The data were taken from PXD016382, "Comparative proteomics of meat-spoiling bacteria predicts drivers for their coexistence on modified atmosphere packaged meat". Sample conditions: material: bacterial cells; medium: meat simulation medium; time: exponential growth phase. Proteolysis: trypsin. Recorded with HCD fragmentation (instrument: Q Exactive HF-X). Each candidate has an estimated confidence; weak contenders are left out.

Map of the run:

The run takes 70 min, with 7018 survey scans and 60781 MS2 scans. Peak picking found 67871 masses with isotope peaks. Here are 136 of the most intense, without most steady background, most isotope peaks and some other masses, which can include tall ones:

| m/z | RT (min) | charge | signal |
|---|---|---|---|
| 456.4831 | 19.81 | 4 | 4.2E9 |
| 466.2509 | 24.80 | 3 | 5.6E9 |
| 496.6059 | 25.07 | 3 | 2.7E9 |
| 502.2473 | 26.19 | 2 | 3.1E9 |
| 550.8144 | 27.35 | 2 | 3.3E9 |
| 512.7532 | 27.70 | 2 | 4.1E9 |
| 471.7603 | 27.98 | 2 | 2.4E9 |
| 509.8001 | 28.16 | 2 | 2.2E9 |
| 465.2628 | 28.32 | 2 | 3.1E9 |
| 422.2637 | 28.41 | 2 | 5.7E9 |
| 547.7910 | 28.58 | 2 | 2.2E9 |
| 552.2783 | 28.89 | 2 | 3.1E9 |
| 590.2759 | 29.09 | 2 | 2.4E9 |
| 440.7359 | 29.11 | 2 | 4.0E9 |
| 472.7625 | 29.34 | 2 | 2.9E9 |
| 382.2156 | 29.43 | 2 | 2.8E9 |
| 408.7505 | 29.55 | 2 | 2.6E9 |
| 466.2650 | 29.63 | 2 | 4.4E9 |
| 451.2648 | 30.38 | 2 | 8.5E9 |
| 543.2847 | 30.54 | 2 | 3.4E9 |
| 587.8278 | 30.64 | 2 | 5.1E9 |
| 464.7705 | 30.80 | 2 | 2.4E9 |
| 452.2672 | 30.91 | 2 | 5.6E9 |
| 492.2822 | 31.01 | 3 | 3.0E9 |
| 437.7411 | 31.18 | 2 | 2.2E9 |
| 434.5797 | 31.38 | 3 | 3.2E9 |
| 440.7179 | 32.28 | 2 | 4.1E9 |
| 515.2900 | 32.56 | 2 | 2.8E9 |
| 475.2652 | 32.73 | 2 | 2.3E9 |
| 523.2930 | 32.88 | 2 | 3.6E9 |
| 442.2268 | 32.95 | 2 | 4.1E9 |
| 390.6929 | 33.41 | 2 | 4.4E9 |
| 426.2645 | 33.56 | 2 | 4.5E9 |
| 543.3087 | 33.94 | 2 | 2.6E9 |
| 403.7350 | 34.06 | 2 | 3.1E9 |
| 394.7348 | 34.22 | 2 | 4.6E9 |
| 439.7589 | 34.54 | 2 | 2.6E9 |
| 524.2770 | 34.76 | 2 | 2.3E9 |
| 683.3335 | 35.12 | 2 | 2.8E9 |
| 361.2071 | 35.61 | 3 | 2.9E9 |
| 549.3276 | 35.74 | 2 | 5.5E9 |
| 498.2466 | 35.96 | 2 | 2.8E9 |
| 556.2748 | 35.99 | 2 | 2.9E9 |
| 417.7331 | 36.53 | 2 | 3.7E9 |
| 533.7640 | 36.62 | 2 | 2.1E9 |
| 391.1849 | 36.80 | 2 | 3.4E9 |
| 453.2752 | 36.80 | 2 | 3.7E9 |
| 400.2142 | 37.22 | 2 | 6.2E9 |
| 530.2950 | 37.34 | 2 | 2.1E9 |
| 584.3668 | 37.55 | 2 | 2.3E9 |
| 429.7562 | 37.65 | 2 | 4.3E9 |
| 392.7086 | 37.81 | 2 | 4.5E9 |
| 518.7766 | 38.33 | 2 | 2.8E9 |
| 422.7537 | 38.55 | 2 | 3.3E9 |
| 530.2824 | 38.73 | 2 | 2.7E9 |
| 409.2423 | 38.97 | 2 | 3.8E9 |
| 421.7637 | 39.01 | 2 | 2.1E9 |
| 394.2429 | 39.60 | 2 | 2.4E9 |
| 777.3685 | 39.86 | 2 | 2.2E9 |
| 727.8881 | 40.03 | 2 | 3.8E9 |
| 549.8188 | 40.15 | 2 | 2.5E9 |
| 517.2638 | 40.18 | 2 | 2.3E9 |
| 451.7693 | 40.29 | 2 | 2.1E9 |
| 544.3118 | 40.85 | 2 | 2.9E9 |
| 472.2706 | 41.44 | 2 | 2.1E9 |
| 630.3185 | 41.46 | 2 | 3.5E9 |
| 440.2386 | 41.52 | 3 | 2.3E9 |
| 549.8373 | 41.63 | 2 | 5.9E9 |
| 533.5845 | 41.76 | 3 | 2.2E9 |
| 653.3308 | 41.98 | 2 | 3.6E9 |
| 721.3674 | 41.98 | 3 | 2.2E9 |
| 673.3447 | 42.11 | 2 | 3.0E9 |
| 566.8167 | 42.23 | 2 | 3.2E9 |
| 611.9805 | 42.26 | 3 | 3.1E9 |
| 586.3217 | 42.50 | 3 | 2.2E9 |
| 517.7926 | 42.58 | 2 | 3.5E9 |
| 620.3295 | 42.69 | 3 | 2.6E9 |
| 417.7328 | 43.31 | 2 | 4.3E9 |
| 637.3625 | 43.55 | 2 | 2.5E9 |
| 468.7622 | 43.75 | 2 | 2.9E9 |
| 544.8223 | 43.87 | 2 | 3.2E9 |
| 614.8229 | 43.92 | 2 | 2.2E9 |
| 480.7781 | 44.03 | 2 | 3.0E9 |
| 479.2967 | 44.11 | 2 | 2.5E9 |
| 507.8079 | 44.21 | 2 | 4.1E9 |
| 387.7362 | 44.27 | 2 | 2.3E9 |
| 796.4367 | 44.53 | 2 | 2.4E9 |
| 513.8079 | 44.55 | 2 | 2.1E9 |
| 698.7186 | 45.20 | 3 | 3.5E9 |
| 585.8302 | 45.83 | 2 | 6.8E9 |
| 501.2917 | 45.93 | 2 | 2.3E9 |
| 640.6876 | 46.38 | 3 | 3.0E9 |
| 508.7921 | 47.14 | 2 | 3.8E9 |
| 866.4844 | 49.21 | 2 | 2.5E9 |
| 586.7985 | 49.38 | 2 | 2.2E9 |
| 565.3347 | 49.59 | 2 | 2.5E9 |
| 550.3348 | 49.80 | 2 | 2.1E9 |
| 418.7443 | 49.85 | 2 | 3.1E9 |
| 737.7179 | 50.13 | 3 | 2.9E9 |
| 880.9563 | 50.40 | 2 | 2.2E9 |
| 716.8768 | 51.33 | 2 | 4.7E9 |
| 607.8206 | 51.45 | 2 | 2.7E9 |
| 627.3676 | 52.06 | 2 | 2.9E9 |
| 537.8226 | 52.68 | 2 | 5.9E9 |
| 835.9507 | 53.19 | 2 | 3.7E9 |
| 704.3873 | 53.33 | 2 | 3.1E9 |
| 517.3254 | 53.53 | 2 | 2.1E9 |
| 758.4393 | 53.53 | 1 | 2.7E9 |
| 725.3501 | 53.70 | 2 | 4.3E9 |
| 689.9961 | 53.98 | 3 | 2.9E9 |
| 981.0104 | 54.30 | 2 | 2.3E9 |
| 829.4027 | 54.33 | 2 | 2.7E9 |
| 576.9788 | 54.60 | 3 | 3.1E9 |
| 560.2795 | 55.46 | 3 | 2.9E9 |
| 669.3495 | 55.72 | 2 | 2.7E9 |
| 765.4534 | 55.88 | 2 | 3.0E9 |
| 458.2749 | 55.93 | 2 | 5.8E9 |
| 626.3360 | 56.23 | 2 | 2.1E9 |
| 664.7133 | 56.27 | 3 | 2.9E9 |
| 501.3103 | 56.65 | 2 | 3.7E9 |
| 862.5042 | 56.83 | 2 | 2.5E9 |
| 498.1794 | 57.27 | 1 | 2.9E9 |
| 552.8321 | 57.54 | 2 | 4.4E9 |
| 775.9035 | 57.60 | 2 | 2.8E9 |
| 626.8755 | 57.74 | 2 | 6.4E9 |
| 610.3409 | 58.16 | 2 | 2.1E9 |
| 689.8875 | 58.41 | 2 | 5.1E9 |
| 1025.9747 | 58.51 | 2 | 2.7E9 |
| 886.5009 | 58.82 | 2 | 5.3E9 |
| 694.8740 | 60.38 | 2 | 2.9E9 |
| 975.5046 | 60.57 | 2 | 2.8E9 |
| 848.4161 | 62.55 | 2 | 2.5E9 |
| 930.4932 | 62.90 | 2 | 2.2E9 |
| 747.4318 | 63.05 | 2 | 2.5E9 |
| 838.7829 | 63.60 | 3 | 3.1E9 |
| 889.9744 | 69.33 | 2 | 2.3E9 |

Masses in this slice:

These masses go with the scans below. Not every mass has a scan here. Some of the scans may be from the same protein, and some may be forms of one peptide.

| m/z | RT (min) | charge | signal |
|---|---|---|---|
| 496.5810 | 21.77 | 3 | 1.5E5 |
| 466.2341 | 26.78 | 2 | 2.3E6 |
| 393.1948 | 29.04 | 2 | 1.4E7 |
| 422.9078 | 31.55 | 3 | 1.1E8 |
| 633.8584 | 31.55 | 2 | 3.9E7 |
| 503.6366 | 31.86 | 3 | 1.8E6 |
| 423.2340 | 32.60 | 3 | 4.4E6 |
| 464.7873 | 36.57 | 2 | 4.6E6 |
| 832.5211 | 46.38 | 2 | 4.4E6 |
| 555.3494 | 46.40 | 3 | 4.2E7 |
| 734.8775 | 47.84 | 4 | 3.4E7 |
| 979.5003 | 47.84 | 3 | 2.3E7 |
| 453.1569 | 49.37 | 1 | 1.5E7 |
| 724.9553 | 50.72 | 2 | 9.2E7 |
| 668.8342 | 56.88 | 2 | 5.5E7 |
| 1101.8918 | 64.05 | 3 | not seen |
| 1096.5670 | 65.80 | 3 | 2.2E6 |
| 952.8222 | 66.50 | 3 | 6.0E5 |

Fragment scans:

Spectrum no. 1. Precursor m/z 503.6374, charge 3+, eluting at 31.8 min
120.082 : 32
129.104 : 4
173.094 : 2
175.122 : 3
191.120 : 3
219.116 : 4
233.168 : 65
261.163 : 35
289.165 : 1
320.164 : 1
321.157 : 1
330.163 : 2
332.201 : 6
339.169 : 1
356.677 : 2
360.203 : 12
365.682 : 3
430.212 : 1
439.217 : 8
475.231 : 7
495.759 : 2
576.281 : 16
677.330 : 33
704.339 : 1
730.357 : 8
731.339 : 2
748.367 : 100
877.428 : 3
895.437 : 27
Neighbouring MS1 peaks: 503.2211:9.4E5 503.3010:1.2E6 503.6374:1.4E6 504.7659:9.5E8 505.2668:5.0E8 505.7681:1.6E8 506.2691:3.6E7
Assigned peaks: 175.12 y1 +R
Best match: IKTTGQLNAVHVAR with an M+1 precursor [very weak, 30%]
Protein: PTS sugar transporter subunit IIA (KIJ07_04370, A0ABS7V2Q1), if the peptide is right

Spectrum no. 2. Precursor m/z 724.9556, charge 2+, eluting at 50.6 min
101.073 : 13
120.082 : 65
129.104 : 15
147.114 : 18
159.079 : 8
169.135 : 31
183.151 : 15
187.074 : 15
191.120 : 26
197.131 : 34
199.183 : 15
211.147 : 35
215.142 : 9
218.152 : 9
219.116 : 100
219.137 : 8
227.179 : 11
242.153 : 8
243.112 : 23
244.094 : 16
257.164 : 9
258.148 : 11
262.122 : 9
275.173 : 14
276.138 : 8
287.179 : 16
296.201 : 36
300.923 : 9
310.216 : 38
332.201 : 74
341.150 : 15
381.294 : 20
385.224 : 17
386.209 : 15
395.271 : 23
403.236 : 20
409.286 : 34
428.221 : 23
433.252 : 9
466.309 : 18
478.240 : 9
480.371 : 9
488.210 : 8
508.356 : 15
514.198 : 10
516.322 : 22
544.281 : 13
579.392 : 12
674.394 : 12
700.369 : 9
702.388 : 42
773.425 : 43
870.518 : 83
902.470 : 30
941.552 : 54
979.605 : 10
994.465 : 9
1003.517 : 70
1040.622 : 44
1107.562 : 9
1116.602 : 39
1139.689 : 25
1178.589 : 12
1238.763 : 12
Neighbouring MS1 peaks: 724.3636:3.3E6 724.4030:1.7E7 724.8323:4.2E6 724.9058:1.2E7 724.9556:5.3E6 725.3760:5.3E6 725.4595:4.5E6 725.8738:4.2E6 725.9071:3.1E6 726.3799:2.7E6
Assigned peaks: 147.11 y1 +K | 275.17 y2 +Q | 516.32 y4 +QL | 674.39 y6 +TG | 870.52 y8 +PV | 941.55 y9 +A | 1040.62 y10 +V | 1139.69 y11 +V | 1238.76 y12 +V | 211.15 b2 +LP | 310.22 b3 +V | 409.29 b4 +V | 508.36 b5 +V | 579.39 b6 +A | 129.10 y1-H2O | 257.16 y2-H2O | 258.15 y2-NH3 | 183.15 a2 | 381.29 a4 | 296.20 int. PVV | 386.21 int. VTGQ | 395.27 int. PVVV | 466.31 int. PVVVA | 101.07 imm(Q)
Best match: LPVVVAPVTGQLQK [weak, 50%]; else LPVVVAPVTGLQQK [weak, 50%]
Protein: PTS sugar transporter subunit IIA (KIJ07_04370, A0ABS7V2Q1), if the peptide is right
Probable co-eluting peptide: GGQVLM[Oxidation]FGVGGPDAK, charge 2, m/z 724.87; its peaks: 218.15 y2 | 243.11 b3 | 544.28 y6 | 700.37 y8 | 1107.56 y11

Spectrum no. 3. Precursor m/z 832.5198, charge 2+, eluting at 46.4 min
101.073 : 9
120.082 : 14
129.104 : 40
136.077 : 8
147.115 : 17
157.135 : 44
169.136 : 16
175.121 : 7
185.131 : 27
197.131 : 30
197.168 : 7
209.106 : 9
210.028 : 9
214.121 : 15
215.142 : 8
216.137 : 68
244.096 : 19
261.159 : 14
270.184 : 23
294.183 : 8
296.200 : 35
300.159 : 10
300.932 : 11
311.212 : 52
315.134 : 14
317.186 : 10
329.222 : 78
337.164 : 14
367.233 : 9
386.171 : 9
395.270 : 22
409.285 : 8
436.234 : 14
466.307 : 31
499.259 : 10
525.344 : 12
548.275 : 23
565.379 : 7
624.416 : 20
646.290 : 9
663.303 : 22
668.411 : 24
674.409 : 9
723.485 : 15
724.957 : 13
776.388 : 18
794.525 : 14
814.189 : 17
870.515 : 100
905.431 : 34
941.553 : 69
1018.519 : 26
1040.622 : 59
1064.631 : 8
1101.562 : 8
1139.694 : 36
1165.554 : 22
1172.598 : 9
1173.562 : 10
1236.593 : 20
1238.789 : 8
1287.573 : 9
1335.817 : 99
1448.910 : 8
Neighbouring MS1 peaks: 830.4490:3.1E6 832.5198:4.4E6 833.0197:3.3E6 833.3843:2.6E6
Assigned peaks: 147.12 y1 +K | 870.52 y8 | 941.55 y9 +A | 1040.62 y10 +V | 1139.69 y11 +V | 1335.82 y13 +PV | 668.41 y13^2+ | 1448.91 y14 +L | 724.96 y14^2+ | 216.14 b2 +SK | 329.22 b3 +L | 525.34 b5 +PV | 624.42 b6 +V | 723.49 b7 +V | 794.53 b8 +A | 129.10 y1-H2O | 311.21 b3-H2O | 169.14 int. PV-CO | 197.13 int. PV | 270.18 int. VVA | 296.20 int. PVV | 395.27 int. PVVV | 409.29 int. LPVV | 466.31 int. PVVVA | 101.07 imm(Q)
Best match: SKLPVVVAPVTGQLQK [strong, 90%]
Protein: PTS sugar transporter subunit IIA (KIJ07_04370, A0ABS7V2Q1)

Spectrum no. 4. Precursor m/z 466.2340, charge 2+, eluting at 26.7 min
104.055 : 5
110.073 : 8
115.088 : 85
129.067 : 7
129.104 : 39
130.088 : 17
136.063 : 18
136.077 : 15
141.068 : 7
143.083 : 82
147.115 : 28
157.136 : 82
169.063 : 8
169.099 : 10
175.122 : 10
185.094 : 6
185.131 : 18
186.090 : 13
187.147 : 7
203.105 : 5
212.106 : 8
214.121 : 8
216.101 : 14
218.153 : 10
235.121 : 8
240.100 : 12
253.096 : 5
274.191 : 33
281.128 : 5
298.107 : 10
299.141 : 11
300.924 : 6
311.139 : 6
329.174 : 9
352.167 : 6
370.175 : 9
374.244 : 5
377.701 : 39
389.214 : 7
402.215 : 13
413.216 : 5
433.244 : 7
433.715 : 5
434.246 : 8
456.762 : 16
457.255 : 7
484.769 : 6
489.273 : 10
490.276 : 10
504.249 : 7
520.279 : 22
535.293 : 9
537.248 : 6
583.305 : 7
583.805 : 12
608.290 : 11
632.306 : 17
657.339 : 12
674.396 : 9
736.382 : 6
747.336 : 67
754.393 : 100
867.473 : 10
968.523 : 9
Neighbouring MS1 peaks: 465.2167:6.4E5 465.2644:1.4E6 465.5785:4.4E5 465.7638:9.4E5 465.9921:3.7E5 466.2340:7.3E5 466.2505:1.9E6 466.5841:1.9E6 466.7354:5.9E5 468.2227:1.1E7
Assigned peaks: 175.12 y1 +R | 274.19 y2 +V | 389.21 y3 +D | 504.25 y4 +D | 632.31 y5 +Q | 747.34 y6 +D | 185.13 b2 +AI | 157.14 a2
Best match: AIDQDDVR [very strong, 98%]
Protein: PTS sugar transporter subunit IIA (KIJ07_04370, A0ABS7V2Q1)

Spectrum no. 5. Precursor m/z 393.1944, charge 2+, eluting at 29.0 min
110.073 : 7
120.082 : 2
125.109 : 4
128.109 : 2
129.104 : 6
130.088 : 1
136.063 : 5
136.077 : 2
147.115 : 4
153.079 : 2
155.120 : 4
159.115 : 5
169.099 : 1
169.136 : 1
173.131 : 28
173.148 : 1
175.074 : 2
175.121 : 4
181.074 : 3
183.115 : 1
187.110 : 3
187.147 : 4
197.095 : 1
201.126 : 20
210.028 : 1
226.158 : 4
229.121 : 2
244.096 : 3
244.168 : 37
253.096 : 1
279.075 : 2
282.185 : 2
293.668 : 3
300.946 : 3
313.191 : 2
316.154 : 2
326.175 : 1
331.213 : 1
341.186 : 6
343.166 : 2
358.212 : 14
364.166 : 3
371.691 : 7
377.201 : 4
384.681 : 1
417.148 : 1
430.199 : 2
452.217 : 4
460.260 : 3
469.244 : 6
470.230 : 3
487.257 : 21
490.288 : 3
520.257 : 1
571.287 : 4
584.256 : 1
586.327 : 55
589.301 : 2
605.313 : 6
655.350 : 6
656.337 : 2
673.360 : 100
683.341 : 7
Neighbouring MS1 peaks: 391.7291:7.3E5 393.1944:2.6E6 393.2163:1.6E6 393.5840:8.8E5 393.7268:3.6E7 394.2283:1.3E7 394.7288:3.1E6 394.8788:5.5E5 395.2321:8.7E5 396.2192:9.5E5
Assigned peaks: no assignments
Best match: unassigned

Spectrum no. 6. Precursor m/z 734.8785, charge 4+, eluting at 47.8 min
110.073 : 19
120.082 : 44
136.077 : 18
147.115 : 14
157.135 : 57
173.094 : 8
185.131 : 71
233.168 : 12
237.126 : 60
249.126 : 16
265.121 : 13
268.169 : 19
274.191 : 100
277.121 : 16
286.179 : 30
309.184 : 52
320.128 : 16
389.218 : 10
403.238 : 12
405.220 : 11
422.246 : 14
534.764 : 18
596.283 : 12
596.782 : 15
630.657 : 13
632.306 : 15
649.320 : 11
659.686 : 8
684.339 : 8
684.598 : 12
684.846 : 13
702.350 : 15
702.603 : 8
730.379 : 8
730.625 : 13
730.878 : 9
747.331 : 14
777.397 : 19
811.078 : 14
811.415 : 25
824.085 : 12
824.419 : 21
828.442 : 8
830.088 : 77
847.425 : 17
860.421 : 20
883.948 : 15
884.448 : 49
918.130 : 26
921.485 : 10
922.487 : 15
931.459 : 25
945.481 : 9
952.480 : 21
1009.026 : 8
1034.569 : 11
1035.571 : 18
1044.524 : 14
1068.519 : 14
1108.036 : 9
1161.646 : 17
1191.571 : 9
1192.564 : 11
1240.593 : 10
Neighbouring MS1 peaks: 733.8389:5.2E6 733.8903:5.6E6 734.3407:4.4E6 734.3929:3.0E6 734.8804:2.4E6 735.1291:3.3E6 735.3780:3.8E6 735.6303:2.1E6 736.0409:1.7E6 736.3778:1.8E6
Relative to scan 4, this peptide measures about 2005.03 Da heavier. The peaks in common include that scan's y2, y3, y5 and y6.
Assigned peaks: 274.19 y2 +VR | 389.22 y3 +D | 632.31 y5 +QD | 747.33 y6 +D | 860.42 y7 +I | 931.46 y8 +A | 1068.52 y9 +H | 534.76 y9^2+ | 649.32 y12^2+ +GTA | 883.95 y17^2+ | 952.48 y18^2+ +H | 1009.03 y19^2+ +L | 777.40 y22^3+ +GQQ | 811.08 y23^3+ +T | 830.09 y24^3+ +G | 884.45 y25^3+ +Y | 918.13 y26^3+ +T | 185.13 b2 +LA | 286.18 b3 +T | 268.17 b3-H2O | 157.14 a2 | 730.38 p-H2O^4+ | 730.63 p-NH3^4+ | 173.09 int. AT | 237.13 int. TY-CO | 265.12 int. TY | 110.07 imm(H) | 136.08 imm(Y) | 730.88 p-NH3^4+ isotope | 811.42 y23^3+ isotope
Best match: LATYGTGQQLHAGDLIGTAHAIDQDDVR [very strong, 99%]
Protein: PTS sugar transporter subunit IIA (KIJ07_04370, A0ABS7V2Q1)

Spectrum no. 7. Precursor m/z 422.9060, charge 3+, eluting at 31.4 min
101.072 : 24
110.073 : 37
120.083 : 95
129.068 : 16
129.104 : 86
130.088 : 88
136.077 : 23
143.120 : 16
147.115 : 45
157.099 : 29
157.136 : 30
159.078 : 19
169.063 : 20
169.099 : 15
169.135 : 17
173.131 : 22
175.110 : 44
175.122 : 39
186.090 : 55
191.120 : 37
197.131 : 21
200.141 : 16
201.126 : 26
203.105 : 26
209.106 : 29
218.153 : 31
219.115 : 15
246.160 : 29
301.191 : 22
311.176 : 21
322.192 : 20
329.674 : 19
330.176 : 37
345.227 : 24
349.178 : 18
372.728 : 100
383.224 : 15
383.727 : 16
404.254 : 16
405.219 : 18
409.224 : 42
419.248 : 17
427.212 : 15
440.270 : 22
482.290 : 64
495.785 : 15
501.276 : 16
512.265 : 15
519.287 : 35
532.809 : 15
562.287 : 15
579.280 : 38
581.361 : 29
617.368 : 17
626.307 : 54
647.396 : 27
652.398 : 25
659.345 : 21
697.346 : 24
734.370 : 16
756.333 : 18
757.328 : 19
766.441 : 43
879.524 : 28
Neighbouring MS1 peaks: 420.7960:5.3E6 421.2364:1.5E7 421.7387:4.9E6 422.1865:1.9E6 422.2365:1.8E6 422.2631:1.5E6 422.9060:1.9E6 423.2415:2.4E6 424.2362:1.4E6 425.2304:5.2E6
Assigned peaks: 175.12 y1 +R | 246.16 y2 +A | 345.23 y3 +V | 482.29 y4 +H | 581.36 y5 +V | 652.40 y6 +A | 766.44 y7 +N | 383.73 y7^2+ | 879.52 y8 +L | 440.27 y8^2+ | 532.81 y10^2+ +GQ | 203.11 b2 +TT | 501.28 b5 +GQL | 495.79 y9-NH3^2+ | 175.11 a2 | 101.07 imm(Q) | 110.07 imm(H)
Best match: TTGQLNAVHVAR [very strong, 99%]
Protein: PTS sugar transporter subunit IIA (KIJ07_04370, A0ABS7V2Q1)

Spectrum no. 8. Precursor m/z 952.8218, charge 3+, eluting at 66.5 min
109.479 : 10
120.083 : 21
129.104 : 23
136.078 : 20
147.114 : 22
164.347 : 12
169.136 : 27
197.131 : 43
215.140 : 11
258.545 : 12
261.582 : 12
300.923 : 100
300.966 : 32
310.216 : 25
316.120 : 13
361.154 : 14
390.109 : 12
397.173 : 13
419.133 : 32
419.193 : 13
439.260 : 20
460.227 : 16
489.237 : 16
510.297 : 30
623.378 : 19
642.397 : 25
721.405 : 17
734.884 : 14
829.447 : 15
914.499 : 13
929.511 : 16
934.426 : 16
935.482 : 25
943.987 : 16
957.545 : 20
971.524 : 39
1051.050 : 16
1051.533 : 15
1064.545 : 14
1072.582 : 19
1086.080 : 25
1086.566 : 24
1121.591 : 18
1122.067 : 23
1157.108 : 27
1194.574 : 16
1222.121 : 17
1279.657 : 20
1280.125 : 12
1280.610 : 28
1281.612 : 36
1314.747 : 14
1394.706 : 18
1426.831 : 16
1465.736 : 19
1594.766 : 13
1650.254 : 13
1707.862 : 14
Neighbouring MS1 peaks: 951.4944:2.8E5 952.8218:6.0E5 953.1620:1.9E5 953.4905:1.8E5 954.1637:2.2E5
Assigned peaks: no assignments
Best match: unknown

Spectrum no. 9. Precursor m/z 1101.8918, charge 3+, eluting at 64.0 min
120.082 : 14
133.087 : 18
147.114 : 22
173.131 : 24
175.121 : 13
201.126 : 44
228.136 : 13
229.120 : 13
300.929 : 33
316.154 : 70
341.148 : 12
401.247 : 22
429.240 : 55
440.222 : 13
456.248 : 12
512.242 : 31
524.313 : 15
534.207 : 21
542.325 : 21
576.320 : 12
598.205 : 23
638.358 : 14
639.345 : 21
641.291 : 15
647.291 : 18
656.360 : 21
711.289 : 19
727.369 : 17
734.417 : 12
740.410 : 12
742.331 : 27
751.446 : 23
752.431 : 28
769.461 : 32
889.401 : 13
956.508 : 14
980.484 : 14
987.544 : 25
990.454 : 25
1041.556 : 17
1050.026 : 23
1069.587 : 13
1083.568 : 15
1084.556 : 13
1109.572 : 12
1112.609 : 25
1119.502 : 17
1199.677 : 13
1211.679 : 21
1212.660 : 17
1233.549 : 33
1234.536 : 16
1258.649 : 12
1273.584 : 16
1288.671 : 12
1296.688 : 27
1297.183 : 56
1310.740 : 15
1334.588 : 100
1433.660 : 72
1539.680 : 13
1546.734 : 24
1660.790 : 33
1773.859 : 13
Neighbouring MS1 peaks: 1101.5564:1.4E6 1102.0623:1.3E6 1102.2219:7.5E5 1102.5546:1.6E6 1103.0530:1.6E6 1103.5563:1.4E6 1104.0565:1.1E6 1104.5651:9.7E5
Assigned peaks: 147.11 y1 +K | 1041.56 y9 | 1112.61 y10 +A | 1211.68 y11 +V | 1310.74 y12 +V | 598.21 b5 | 711.29 b6 +L | 534.21 b5-CH4SO | 647.29 b6-CH4SO | 120.08 imm(F)
Best match: N[Deamidated]GFM[Oxidation]MLPNGNNIMSPVSGIVVASDEHTVIIK with an M+2 precursor [weak, 60%]
Protein: PTS sugar transporter subunit IIA (KIJ07_04370, A0ABS7V2Q1), if the peptide is right

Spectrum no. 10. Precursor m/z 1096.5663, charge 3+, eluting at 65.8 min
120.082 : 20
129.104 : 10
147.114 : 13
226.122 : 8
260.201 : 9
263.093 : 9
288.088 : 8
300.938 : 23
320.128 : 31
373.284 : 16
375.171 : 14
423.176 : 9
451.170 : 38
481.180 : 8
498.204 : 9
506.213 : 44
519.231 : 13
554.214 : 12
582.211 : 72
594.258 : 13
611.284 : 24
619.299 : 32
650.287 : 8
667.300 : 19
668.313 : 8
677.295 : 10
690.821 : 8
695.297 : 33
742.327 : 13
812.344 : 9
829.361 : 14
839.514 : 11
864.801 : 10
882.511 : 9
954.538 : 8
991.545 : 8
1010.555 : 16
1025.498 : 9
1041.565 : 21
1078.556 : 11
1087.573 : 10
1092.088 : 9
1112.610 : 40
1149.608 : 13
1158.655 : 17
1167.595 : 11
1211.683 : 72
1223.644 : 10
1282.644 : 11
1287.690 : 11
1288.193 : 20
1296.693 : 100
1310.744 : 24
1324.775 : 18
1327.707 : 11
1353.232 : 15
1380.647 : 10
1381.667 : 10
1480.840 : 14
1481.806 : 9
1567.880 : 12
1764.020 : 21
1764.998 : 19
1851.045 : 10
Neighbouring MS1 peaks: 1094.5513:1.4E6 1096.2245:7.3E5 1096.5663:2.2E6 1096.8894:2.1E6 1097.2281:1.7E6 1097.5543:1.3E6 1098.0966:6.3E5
Assigned peaks: 147.11 y1 +K | 260.20 y2 +I | 373.28 y3 +I | 839.51 y7 | 954.54 y8 +D | 1041.57 y9 +S | 1112.61 y10 +A | 1211.68 y11 +V | 1310.74 y12 +V | 1480.84 y14 +GI | 1567.88 y15 +S | 1764.02 y17 +PV | 882.51 y17^2+ | 1851.05 y18 +S | 991.55 y19^2+ +M | 320.13 b3 +N[Deamidated]GF | 451.17 b4 +M | 582.21 b5 +M | 695.30 b6 +L | 129.10 y1-H2O | 1287.69 y25-NH3^2+ | 677.30 b6-H2O | 423.18 a4 | 554.21 a5 | 667.30 a6 | 263.09 int. MM | 120.08 imm(F) | 1288.19 y25-NH3^2+ isotope
Best match: N[Deamidated]GFMMLPNGNNIMSPVSGIVVASDEHTVIIK with an M+2 precursor [strong, 90%]
Protein: PTS sugar transporter subunit IIA (KIJ07_04370, A0ABS7V2Q1)

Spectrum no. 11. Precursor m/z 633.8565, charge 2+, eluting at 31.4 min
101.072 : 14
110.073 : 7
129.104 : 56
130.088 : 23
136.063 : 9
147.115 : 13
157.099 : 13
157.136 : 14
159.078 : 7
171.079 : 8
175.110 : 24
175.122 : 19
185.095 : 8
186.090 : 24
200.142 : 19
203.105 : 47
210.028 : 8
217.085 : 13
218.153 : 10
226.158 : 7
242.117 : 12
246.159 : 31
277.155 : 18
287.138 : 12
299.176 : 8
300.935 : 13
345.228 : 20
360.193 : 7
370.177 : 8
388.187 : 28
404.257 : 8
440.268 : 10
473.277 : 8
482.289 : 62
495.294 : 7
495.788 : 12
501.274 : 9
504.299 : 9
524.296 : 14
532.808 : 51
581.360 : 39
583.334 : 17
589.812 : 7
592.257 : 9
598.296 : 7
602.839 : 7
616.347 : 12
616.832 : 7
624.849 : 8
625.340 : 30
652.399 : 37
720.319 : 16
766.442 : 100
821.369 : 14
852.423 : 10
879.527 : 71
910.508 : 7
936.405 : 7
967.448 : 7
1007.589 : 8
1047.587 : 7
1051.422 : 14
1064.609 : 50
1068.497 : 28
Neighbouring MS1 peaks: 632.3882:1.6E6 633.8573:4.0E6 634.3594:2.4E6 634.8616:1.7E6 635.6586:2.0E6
Same neutral mass as scan 7, in a different charge state and at about the same time. Shared peaks include scan 7's y3, y4, y5, y6, y7, y8, y8^2+ and y10^2+.
Assigned peaks: 175.12 y1 +R | 246.16 y2 +A | 345.23 y3 +V | 482.29 y4 +H | 581.36 y5 +V | 652.40 y6 +A | 766.44 y7 +N | 879.53 y8 +L | 440.27 y8^2+ | 1007.59 y9 +Q | 504.30 y9^2+ | 1064.61 y10 +G | 532.81 y10^2+ | 583.33 y11^2+ +T | 203.11 b2 +TT | 388.19 b4 +GQ | 501.27 b5 +L | 495.79 y9-NH3^2+ | 1047.59 y10-NH3 | 524.30 y10-NH3^2+ | 185.10 b2-H2O | 242.12 b3-H2O | 370.18 b4-H2O | 598.30 b6-NH3 | 175.11 a2 | 360.19 a4 | 473.28 a5 | 624.85 p-H2O^2+ | 625.34 p-NH3^2+ | 159.08 int. TG | 186.09 int. GQ | 287.14 int. TGQ | 299.18 int. GQL | 101.07 imm(Q) | 110.07 imm(H)
Best match: TTGQLNAVHVAR [very strong, 99%]
Protein: PTS sugar transporter subunit IIA (KIJ07_04370, A0ABS7V2Q1)

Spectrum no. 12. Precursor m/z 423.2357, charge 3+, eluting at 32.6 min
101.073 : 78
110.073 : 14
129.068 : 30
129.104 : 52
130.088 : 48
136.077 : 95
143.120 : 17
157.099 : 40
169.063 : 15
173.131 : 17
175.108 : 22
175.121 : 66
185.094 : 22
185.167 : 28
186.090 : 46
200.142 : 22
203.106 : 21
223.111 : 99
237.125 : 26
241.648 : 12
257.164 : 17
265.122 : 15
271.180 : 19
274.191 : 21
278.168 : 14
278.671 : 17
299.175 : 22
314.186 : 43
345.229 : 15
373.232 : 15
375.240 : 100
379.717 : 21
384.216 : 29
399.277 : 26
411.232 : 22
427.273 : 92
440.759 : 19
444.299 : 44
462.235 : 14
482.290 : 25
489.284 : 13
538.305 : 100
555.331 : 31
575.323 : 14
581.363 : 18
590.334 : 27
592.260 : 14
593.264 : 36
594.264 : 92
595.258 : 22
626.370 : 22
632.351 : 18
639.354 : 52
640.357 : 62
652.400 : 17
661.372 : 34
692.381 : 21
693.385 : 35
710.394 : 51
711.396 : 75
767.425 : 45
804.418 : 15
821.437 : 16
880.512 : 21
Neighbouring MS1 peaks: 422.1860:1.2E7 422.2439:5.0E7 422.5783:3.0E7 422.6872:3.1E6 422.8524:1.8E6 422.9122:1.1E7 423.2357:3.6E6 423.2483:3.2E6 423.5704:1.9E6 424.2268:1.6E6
Relative to scan 11, the neutral mass is about 0.99 Da heavier. Recurring here: scan 11's b2, y1, y3, y4, y5 and y6. Moved by the same mass, divided by the ion's charge: scan 11's y7 to 767.43, y8 to 880.51, y8^2+ to 440.76.
Assigned peaks: 175.12 y1 +R | 345.23 y3 +VA | 482.29 y4 +H | 241.65 y4^2+ | 581.36 y5 +V | 652.40 y6 +A | 767.43 y7 +N[Deamidated] | 384.22 y7^2+ | 880.51 y8 +L | 440.76 y8^2+ | 203.11 b2 +TT | 462.24 b9^2+ | 185.09 b2-H2O | 175.11 a2 | 101.07 imm(Q) | 110.07 imm(H)
Best match: TTGQLN[Deamidated]AVHVAR [very strong, 98%]
Protein: PTS sugar transporter subunit IIA (KIJ07_04370, A0ABS7V2Q1)

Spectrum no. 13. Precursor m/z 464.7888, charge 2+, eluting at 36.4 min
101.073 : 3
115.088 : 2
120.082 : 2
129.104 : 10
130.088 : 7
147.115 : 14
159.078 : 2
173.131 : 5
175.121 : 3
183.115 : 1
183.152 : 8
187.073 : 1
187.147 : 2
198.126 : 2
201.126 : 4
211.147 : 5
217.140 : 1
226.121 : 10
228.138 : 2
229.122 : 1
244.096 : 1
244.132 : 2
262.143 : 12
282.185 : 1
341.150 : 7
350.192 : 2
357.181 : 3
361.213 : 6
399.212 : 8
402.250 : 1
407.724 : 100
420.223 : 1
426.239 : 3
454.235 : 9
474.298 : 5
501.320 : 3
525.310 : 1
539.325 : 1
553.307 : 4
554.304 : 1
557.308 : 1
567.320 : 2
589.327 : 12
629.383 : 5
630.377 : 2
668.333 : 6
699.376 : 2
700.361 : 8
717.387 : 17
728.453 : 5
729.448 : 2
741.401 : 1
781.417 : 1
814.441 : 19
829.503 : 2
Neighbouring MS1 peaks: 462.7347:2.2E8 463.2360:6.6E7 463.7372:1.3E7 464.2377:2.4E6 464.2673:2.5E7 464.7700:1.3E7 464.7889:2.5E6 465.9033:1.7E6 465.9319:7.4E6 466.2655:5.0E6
Assigned peaks: 175.12 y1 +R | 402.25 y3 +QV | 501.32 y4 +V | 629.38 y5 +Q | 728.45 y6 +V | 829.50 y7 +T | 201.13 b2 +VT | 183.12 b2-H2O | 282.19 b3-H2O | 173.13 a2 | 101.07 imm(Q)
Best match: VTVQVQVR [strong, 90%]
Protein: PTS sugar transporter subunit IIA (KIJ07_04370, A0ABS7V2Q1)
Probable co-eluting peptide: LPQDIVDK, charge 2, m/z 464.27; its peaks: 147.12 y1 | 211.15 b2 | 262.14 y2 | 361.21 y3 | 454.24 b4 | 474.30 y4 | 567.32 b5 | 589.33 y5 | 717.39 y6 | 781.42 b7 | 814.44 y7

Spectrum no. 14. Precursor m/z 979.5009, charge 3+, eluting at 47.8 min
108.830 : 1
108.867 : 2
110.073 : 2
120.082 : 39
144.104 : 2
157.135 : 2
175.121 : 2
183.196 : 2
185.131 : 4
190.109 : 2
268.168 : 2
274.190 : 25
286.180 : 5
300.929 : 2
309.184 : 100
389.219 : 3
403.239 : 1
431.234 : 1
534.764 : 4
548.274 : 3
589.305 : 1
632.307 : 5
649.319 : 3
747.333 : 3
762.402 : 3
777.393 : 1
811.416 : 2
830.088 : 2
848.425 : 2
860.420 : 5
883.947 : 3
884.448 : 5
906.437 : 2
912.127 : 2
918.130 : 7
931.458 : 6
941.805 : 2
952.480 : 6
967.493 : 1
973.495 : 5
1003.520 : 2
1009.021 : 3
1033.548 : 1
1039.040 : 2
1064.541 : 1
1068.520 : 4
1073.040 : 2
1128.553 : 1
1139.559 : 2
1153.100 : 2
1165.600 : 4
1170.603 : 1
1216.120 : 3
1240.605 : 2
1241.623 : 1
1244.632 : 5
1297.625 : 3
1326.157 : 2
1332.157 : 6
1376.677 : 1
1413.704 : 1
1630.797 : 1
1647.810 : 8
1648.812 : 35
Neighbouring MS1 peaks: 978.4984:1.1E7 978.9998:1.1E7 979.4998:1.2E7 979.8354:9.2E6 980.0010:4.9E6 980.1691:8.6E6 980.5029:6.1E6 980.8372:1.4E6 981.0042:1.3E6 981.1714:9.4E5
Same neutral mass as scan 6, at another charge and at about the same time. Shared peaks include scan 6's y9, y9^2+, y12^2+, y17^2+, y18^2+, y19^2+, y25^3+ and y26^3+.
Assigned peaks: 175.12 y1 +R | 274.19 y2 +V | 389.22 y3 +D | 632.31 y5 +QD | 747.33 y6 +D | 860.42 y7 +I | 931.46 y8 +A | 1068.52 y9 +H | 534.76 y9^2+ | 1139.56 y10 +A | 1240.61 y11 +T | 1297.63 y12 +G | 649.32 y12^2+ | 762.40 y14^2+ +LI | 848.43 y16^2+ +GD | 883.95 y17^2+ +A | 952.48 y18^2+ +H | 1009.02 y19^2+ +L | 1165.60 y22^2+ +GQQ | 1216.12 y23^2+ +T | 1244.63 y24^2+ +G | 1326.16 y25^2+ +Y | 884.45 y25^3+ | 1376.68 y26^2+ +T | 918.13 y26^3+ | 941.81 y27^3+ +A | 185.13 b2 +LA | 286.18 b3 +T | 1033.55 b10 | 1170.60 b11 +H | 1413.70 b14 +AGD | 1003.52 b20^2+ | 1039.04 b21^2+ +A | 1153.10 b23^2+ +ID | 1332.16 b26^2+ +QDD | 1064.54 y20-NH3^2+ | 268.17 b3-H2O | 431.23 b4-H2O | 589.31 b6-H2O | 157.14 a2 | 973.50 p-H2O^3+ | 110.07 imm(H)
Best match: LATYGTGQQLHAGDLIGTAHAIDQDDVR [very strong, 99%]
Protein: PTS sugar transporter subunit IIA (KIJ07_04370, A0ABS7V2Q1)

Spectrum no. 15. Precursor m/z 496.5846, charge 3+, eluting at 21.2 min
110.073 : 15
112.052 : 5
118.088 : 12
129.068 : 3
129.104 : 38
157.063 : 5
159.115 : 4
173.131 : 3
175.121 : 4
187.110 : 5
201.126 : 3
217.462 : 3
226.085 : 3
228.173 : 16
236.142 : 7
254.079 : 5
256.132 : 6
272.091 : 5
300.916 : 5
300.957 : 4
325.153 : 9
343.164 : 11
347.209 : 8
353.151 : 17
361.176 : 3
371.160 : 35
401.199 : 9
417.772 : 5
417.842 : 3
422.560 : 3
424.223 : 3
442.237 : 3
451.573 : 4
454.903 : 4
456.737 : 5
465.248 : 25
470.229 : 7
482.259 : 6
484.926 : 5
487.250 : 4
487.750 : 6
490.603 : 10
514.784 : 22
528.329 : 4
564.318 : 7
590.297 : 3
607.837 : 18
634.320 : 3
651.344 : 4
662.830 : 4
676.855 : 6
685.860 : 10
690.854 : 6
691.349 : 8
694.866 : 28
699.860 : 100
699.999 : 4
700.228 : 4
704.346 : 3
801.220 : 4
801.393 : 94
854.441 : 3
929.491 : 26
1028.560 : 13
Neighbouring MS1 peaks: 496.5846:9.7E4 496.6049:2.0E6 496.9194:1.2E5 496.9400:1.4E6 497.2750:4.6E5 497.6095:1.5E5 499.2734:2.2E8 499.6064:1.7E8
Assigned peaks: no assignments
Best match: no confident match

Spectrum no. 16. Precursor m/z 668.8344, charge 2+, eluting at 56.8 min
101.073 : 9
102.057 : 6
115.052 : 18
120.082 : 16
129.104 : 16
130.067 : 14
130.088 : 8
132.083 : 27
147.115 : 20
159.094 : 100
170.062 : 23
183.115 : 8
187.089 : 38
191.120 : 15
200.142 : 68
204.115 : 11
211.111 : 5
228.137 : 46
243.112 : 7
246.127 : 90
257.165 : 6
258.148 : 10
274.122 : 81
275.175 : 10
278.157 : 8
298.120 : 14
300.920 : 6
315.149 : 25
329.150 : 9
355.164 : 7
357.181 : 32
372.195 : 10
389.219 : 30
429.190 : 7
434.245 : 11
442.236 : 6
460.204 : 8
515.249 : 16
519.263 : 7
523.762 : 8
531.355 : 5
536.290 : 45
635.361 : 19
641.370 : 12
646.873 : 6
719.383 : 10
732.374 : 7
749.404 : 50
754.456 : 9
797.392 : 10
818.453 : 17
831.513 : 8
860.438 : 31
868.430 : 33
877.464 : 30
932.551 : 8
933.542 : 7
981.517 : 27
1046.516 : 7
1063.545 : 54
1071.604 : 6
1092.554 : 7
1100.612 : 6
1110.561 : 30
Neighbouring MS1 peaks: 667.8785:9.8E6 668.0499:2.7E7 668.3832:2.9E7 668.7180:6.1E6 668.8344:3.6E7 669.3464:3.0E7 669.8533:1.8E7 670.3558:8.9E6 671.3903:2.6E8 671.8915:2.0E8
Assigned peaks: 147.12 y1 +K | 275.18 y2 +Q | 389.22 y3 +N | 536.29 y4 +F | 635.36 y5 +V | 749.40 y6 +N | 877.46 y7 +Q | 1063.55 y8 +W | 274.12 b2 +SW | 460.20 b3 +W | 129.10 y1-H2O | 130.09 y1-NH3 | 257.17 y2-H2O | 258.15 y2-NH3 | 372.20 y3-NH3 | 519.26 y4-NH3 | 732.37 y6-NH3 | 860.44 y7-NH3 | 1046.52 y8-NH3 | 523.76 y8-NH3^2+ | 246.13 a2 | 243.11 int. QN | 315.15 int. WQ | 429.19 int. WQN | 101.07 imm(Q) | 120.08 imm(F) | 159.09 imm(W)
Best match: SWWQNVFNQK [very strong, 99%]
Protein: PTS sugar transporter subunit IIA (KIJ07_04370, A0ABS7V2Q1)
Probable co-eluting peptide: NLEIAESFWTK, charge 2, m/z 669.35; its peaks: 228.14 b2 | 357.18 b3 | 434.25 y3 | 797.39 y6 | 868.43 y7 | 981.52 y8 | 1110.56 y9

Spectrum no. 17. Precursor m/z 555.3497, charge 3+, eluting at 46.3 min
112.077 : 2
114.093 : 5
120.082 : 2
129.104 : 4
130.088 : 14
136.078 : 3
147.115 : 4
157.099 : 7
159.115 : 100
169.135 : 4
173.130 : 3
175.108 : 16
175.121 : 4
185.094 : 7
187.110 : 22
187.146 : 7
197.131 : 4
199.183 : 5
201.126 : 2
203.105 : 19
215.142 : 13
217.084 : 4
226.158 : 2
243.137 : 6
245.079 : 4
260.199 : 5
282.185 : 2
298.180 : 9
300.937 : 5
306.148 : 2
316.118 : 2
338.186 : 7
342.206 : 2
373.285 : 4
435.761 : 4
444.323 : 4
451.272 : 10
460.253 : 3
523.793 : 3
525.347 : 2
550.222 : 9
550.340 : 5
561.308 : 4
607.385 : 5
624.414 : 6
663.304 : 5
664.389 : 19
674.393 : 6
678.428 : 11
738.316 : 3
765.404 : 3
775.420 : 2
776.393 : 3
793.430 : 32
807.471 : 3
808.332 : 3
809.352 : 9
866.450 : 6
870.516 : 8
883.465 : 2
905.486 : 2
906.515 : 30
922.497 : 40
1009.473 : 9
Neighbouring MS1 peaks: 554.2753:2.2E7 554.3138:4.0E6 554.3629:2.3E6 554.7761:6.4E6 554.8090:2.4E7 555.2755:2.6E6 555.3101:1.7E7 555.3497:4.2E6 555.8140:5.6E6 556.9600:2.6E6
Same neutral mass as scan 3, at another charge and at about the same time. The peaks in common include scan 3's b5, b6, y1 and y8.
Assigned peaks: 147.12 y1 +K | 674.39 y6 | 870.52 y8 +PV | 435.76 y8^2+ | 525.35 b5 | 624.41 b6 +V | 129.10 y1-H2O | 130.09 y1-NH3 | 607.39 b6-NH3
Best match: SKLPVVVAPVTGQLQK [strong, 90%]
Protein: PTS sugar transporter subunit IIA (KIJ07_04370, A0ABS7V2Q1)
Probable co-eluting peptide: TTIENVLYR, charge 2, m/z 554.81; its peaks: 175.12 y1 | 203.11 b2 | 338.19 y2 | 451.27 y3 | 550.34 y4 | 664.39 y5 | 793.43 y6 | 906.52 y7

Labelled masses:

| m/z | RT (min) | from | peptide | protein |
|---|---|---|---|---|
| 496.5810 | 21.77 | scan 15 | not assigned | - |
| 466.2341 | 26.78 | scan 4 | AIDQDDVR | PTS sugar transporter subunit IIA (A0ABS7V2Q1) |
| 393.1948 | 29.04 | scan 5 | not assigned | - |
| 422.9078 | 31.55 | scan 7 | TTGQLNAVHVAR | PTS sugar transporter subunit IIA (A0ABS7V2Q1) |
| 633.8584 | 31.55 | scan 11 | TTGQLNAVHVAR | PTS sugar transporter subunit IIA (A0ABS7V2Q1) |
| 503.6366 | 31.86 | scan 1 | IKTTGQLNAVHVAR with an M+1 precursor (only a guess) | PTS sugar transporter subunit IIA (A0ABS7V2Q1), if the peptide is right |
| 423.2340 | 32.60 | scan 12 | TTGQLN[Deamidated]AVHVAR | PTS sugar transporter subunit IIA (A0ABS7V2Q1) |
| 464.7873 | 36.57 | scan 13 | VTVQVQVR | PTS sugar transporter subunit IIA (A0ABS7V2Q1) |
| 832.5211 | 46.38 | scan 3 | SKLPVVVAPVTGQLQK | PTS sugar transporter subunit IIA (A0ABS7V2Q1) |
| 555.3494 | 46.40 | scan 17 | SKLPVVVAPVTGQLQK | PTS sugar transporter subunit IIA (A0ABS7V2Q1) |
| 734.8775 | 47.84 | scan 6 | LATYGTGQQLHAGDLIGTAHAIDQDDVR | PTS sugar transporter subunit IIA (A0ABS7V2Q1) |
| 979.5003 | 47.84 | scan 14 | LATYGTGQQLHAGDLIGTAHAIDQDDVR | PTS sugar transporter subunit IIA (A0ABS7V2Q1) |
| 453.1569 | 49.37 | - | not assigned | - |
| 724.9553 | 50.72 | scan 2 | LPVVVAPVTGQLQK (only a guess) | PTS sugar transporter subunit IIA (A0ABS7V2Q1), if the peptide is right |
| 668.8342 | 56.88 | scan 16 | SWWQNVFNQK | PTS sugar transporter subunit IIA (A0ABS7V2Q1) |
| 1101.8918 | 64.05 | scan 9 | N[Deamidated]GFM[Oxidation]MLPNGNNIMSPVSGIVVASDEHTVIIK with an M+2 precursor (uncertain) | PTS sugar transporter subunit IIA (A0ABS7V2Q1), if the peptide is right |
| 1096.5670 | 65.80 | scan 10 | N[Deamidated]GFMMLPNGNNIMSPVSGIVVASDEHTVIIK with an M+2 precursor | PTS sugar transporter subunit IIA (A0ABS7V2Q1) |
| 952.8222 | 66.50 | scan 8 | not assigned | - |

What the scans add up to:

- Scans 3, 4, 6, 7, 10, 11, 12, 13, 14, 16 and 17: 7 peptides of PTS sugar transporter subunit IIA (KIJ07_04370, A0ABS7V2Q1). These scans cover residues 2-11, 19-30, 32-47, 59-89, 96-103 and 112-139 of its 173 residues. Scans 1, 2 and 9 may belong here too.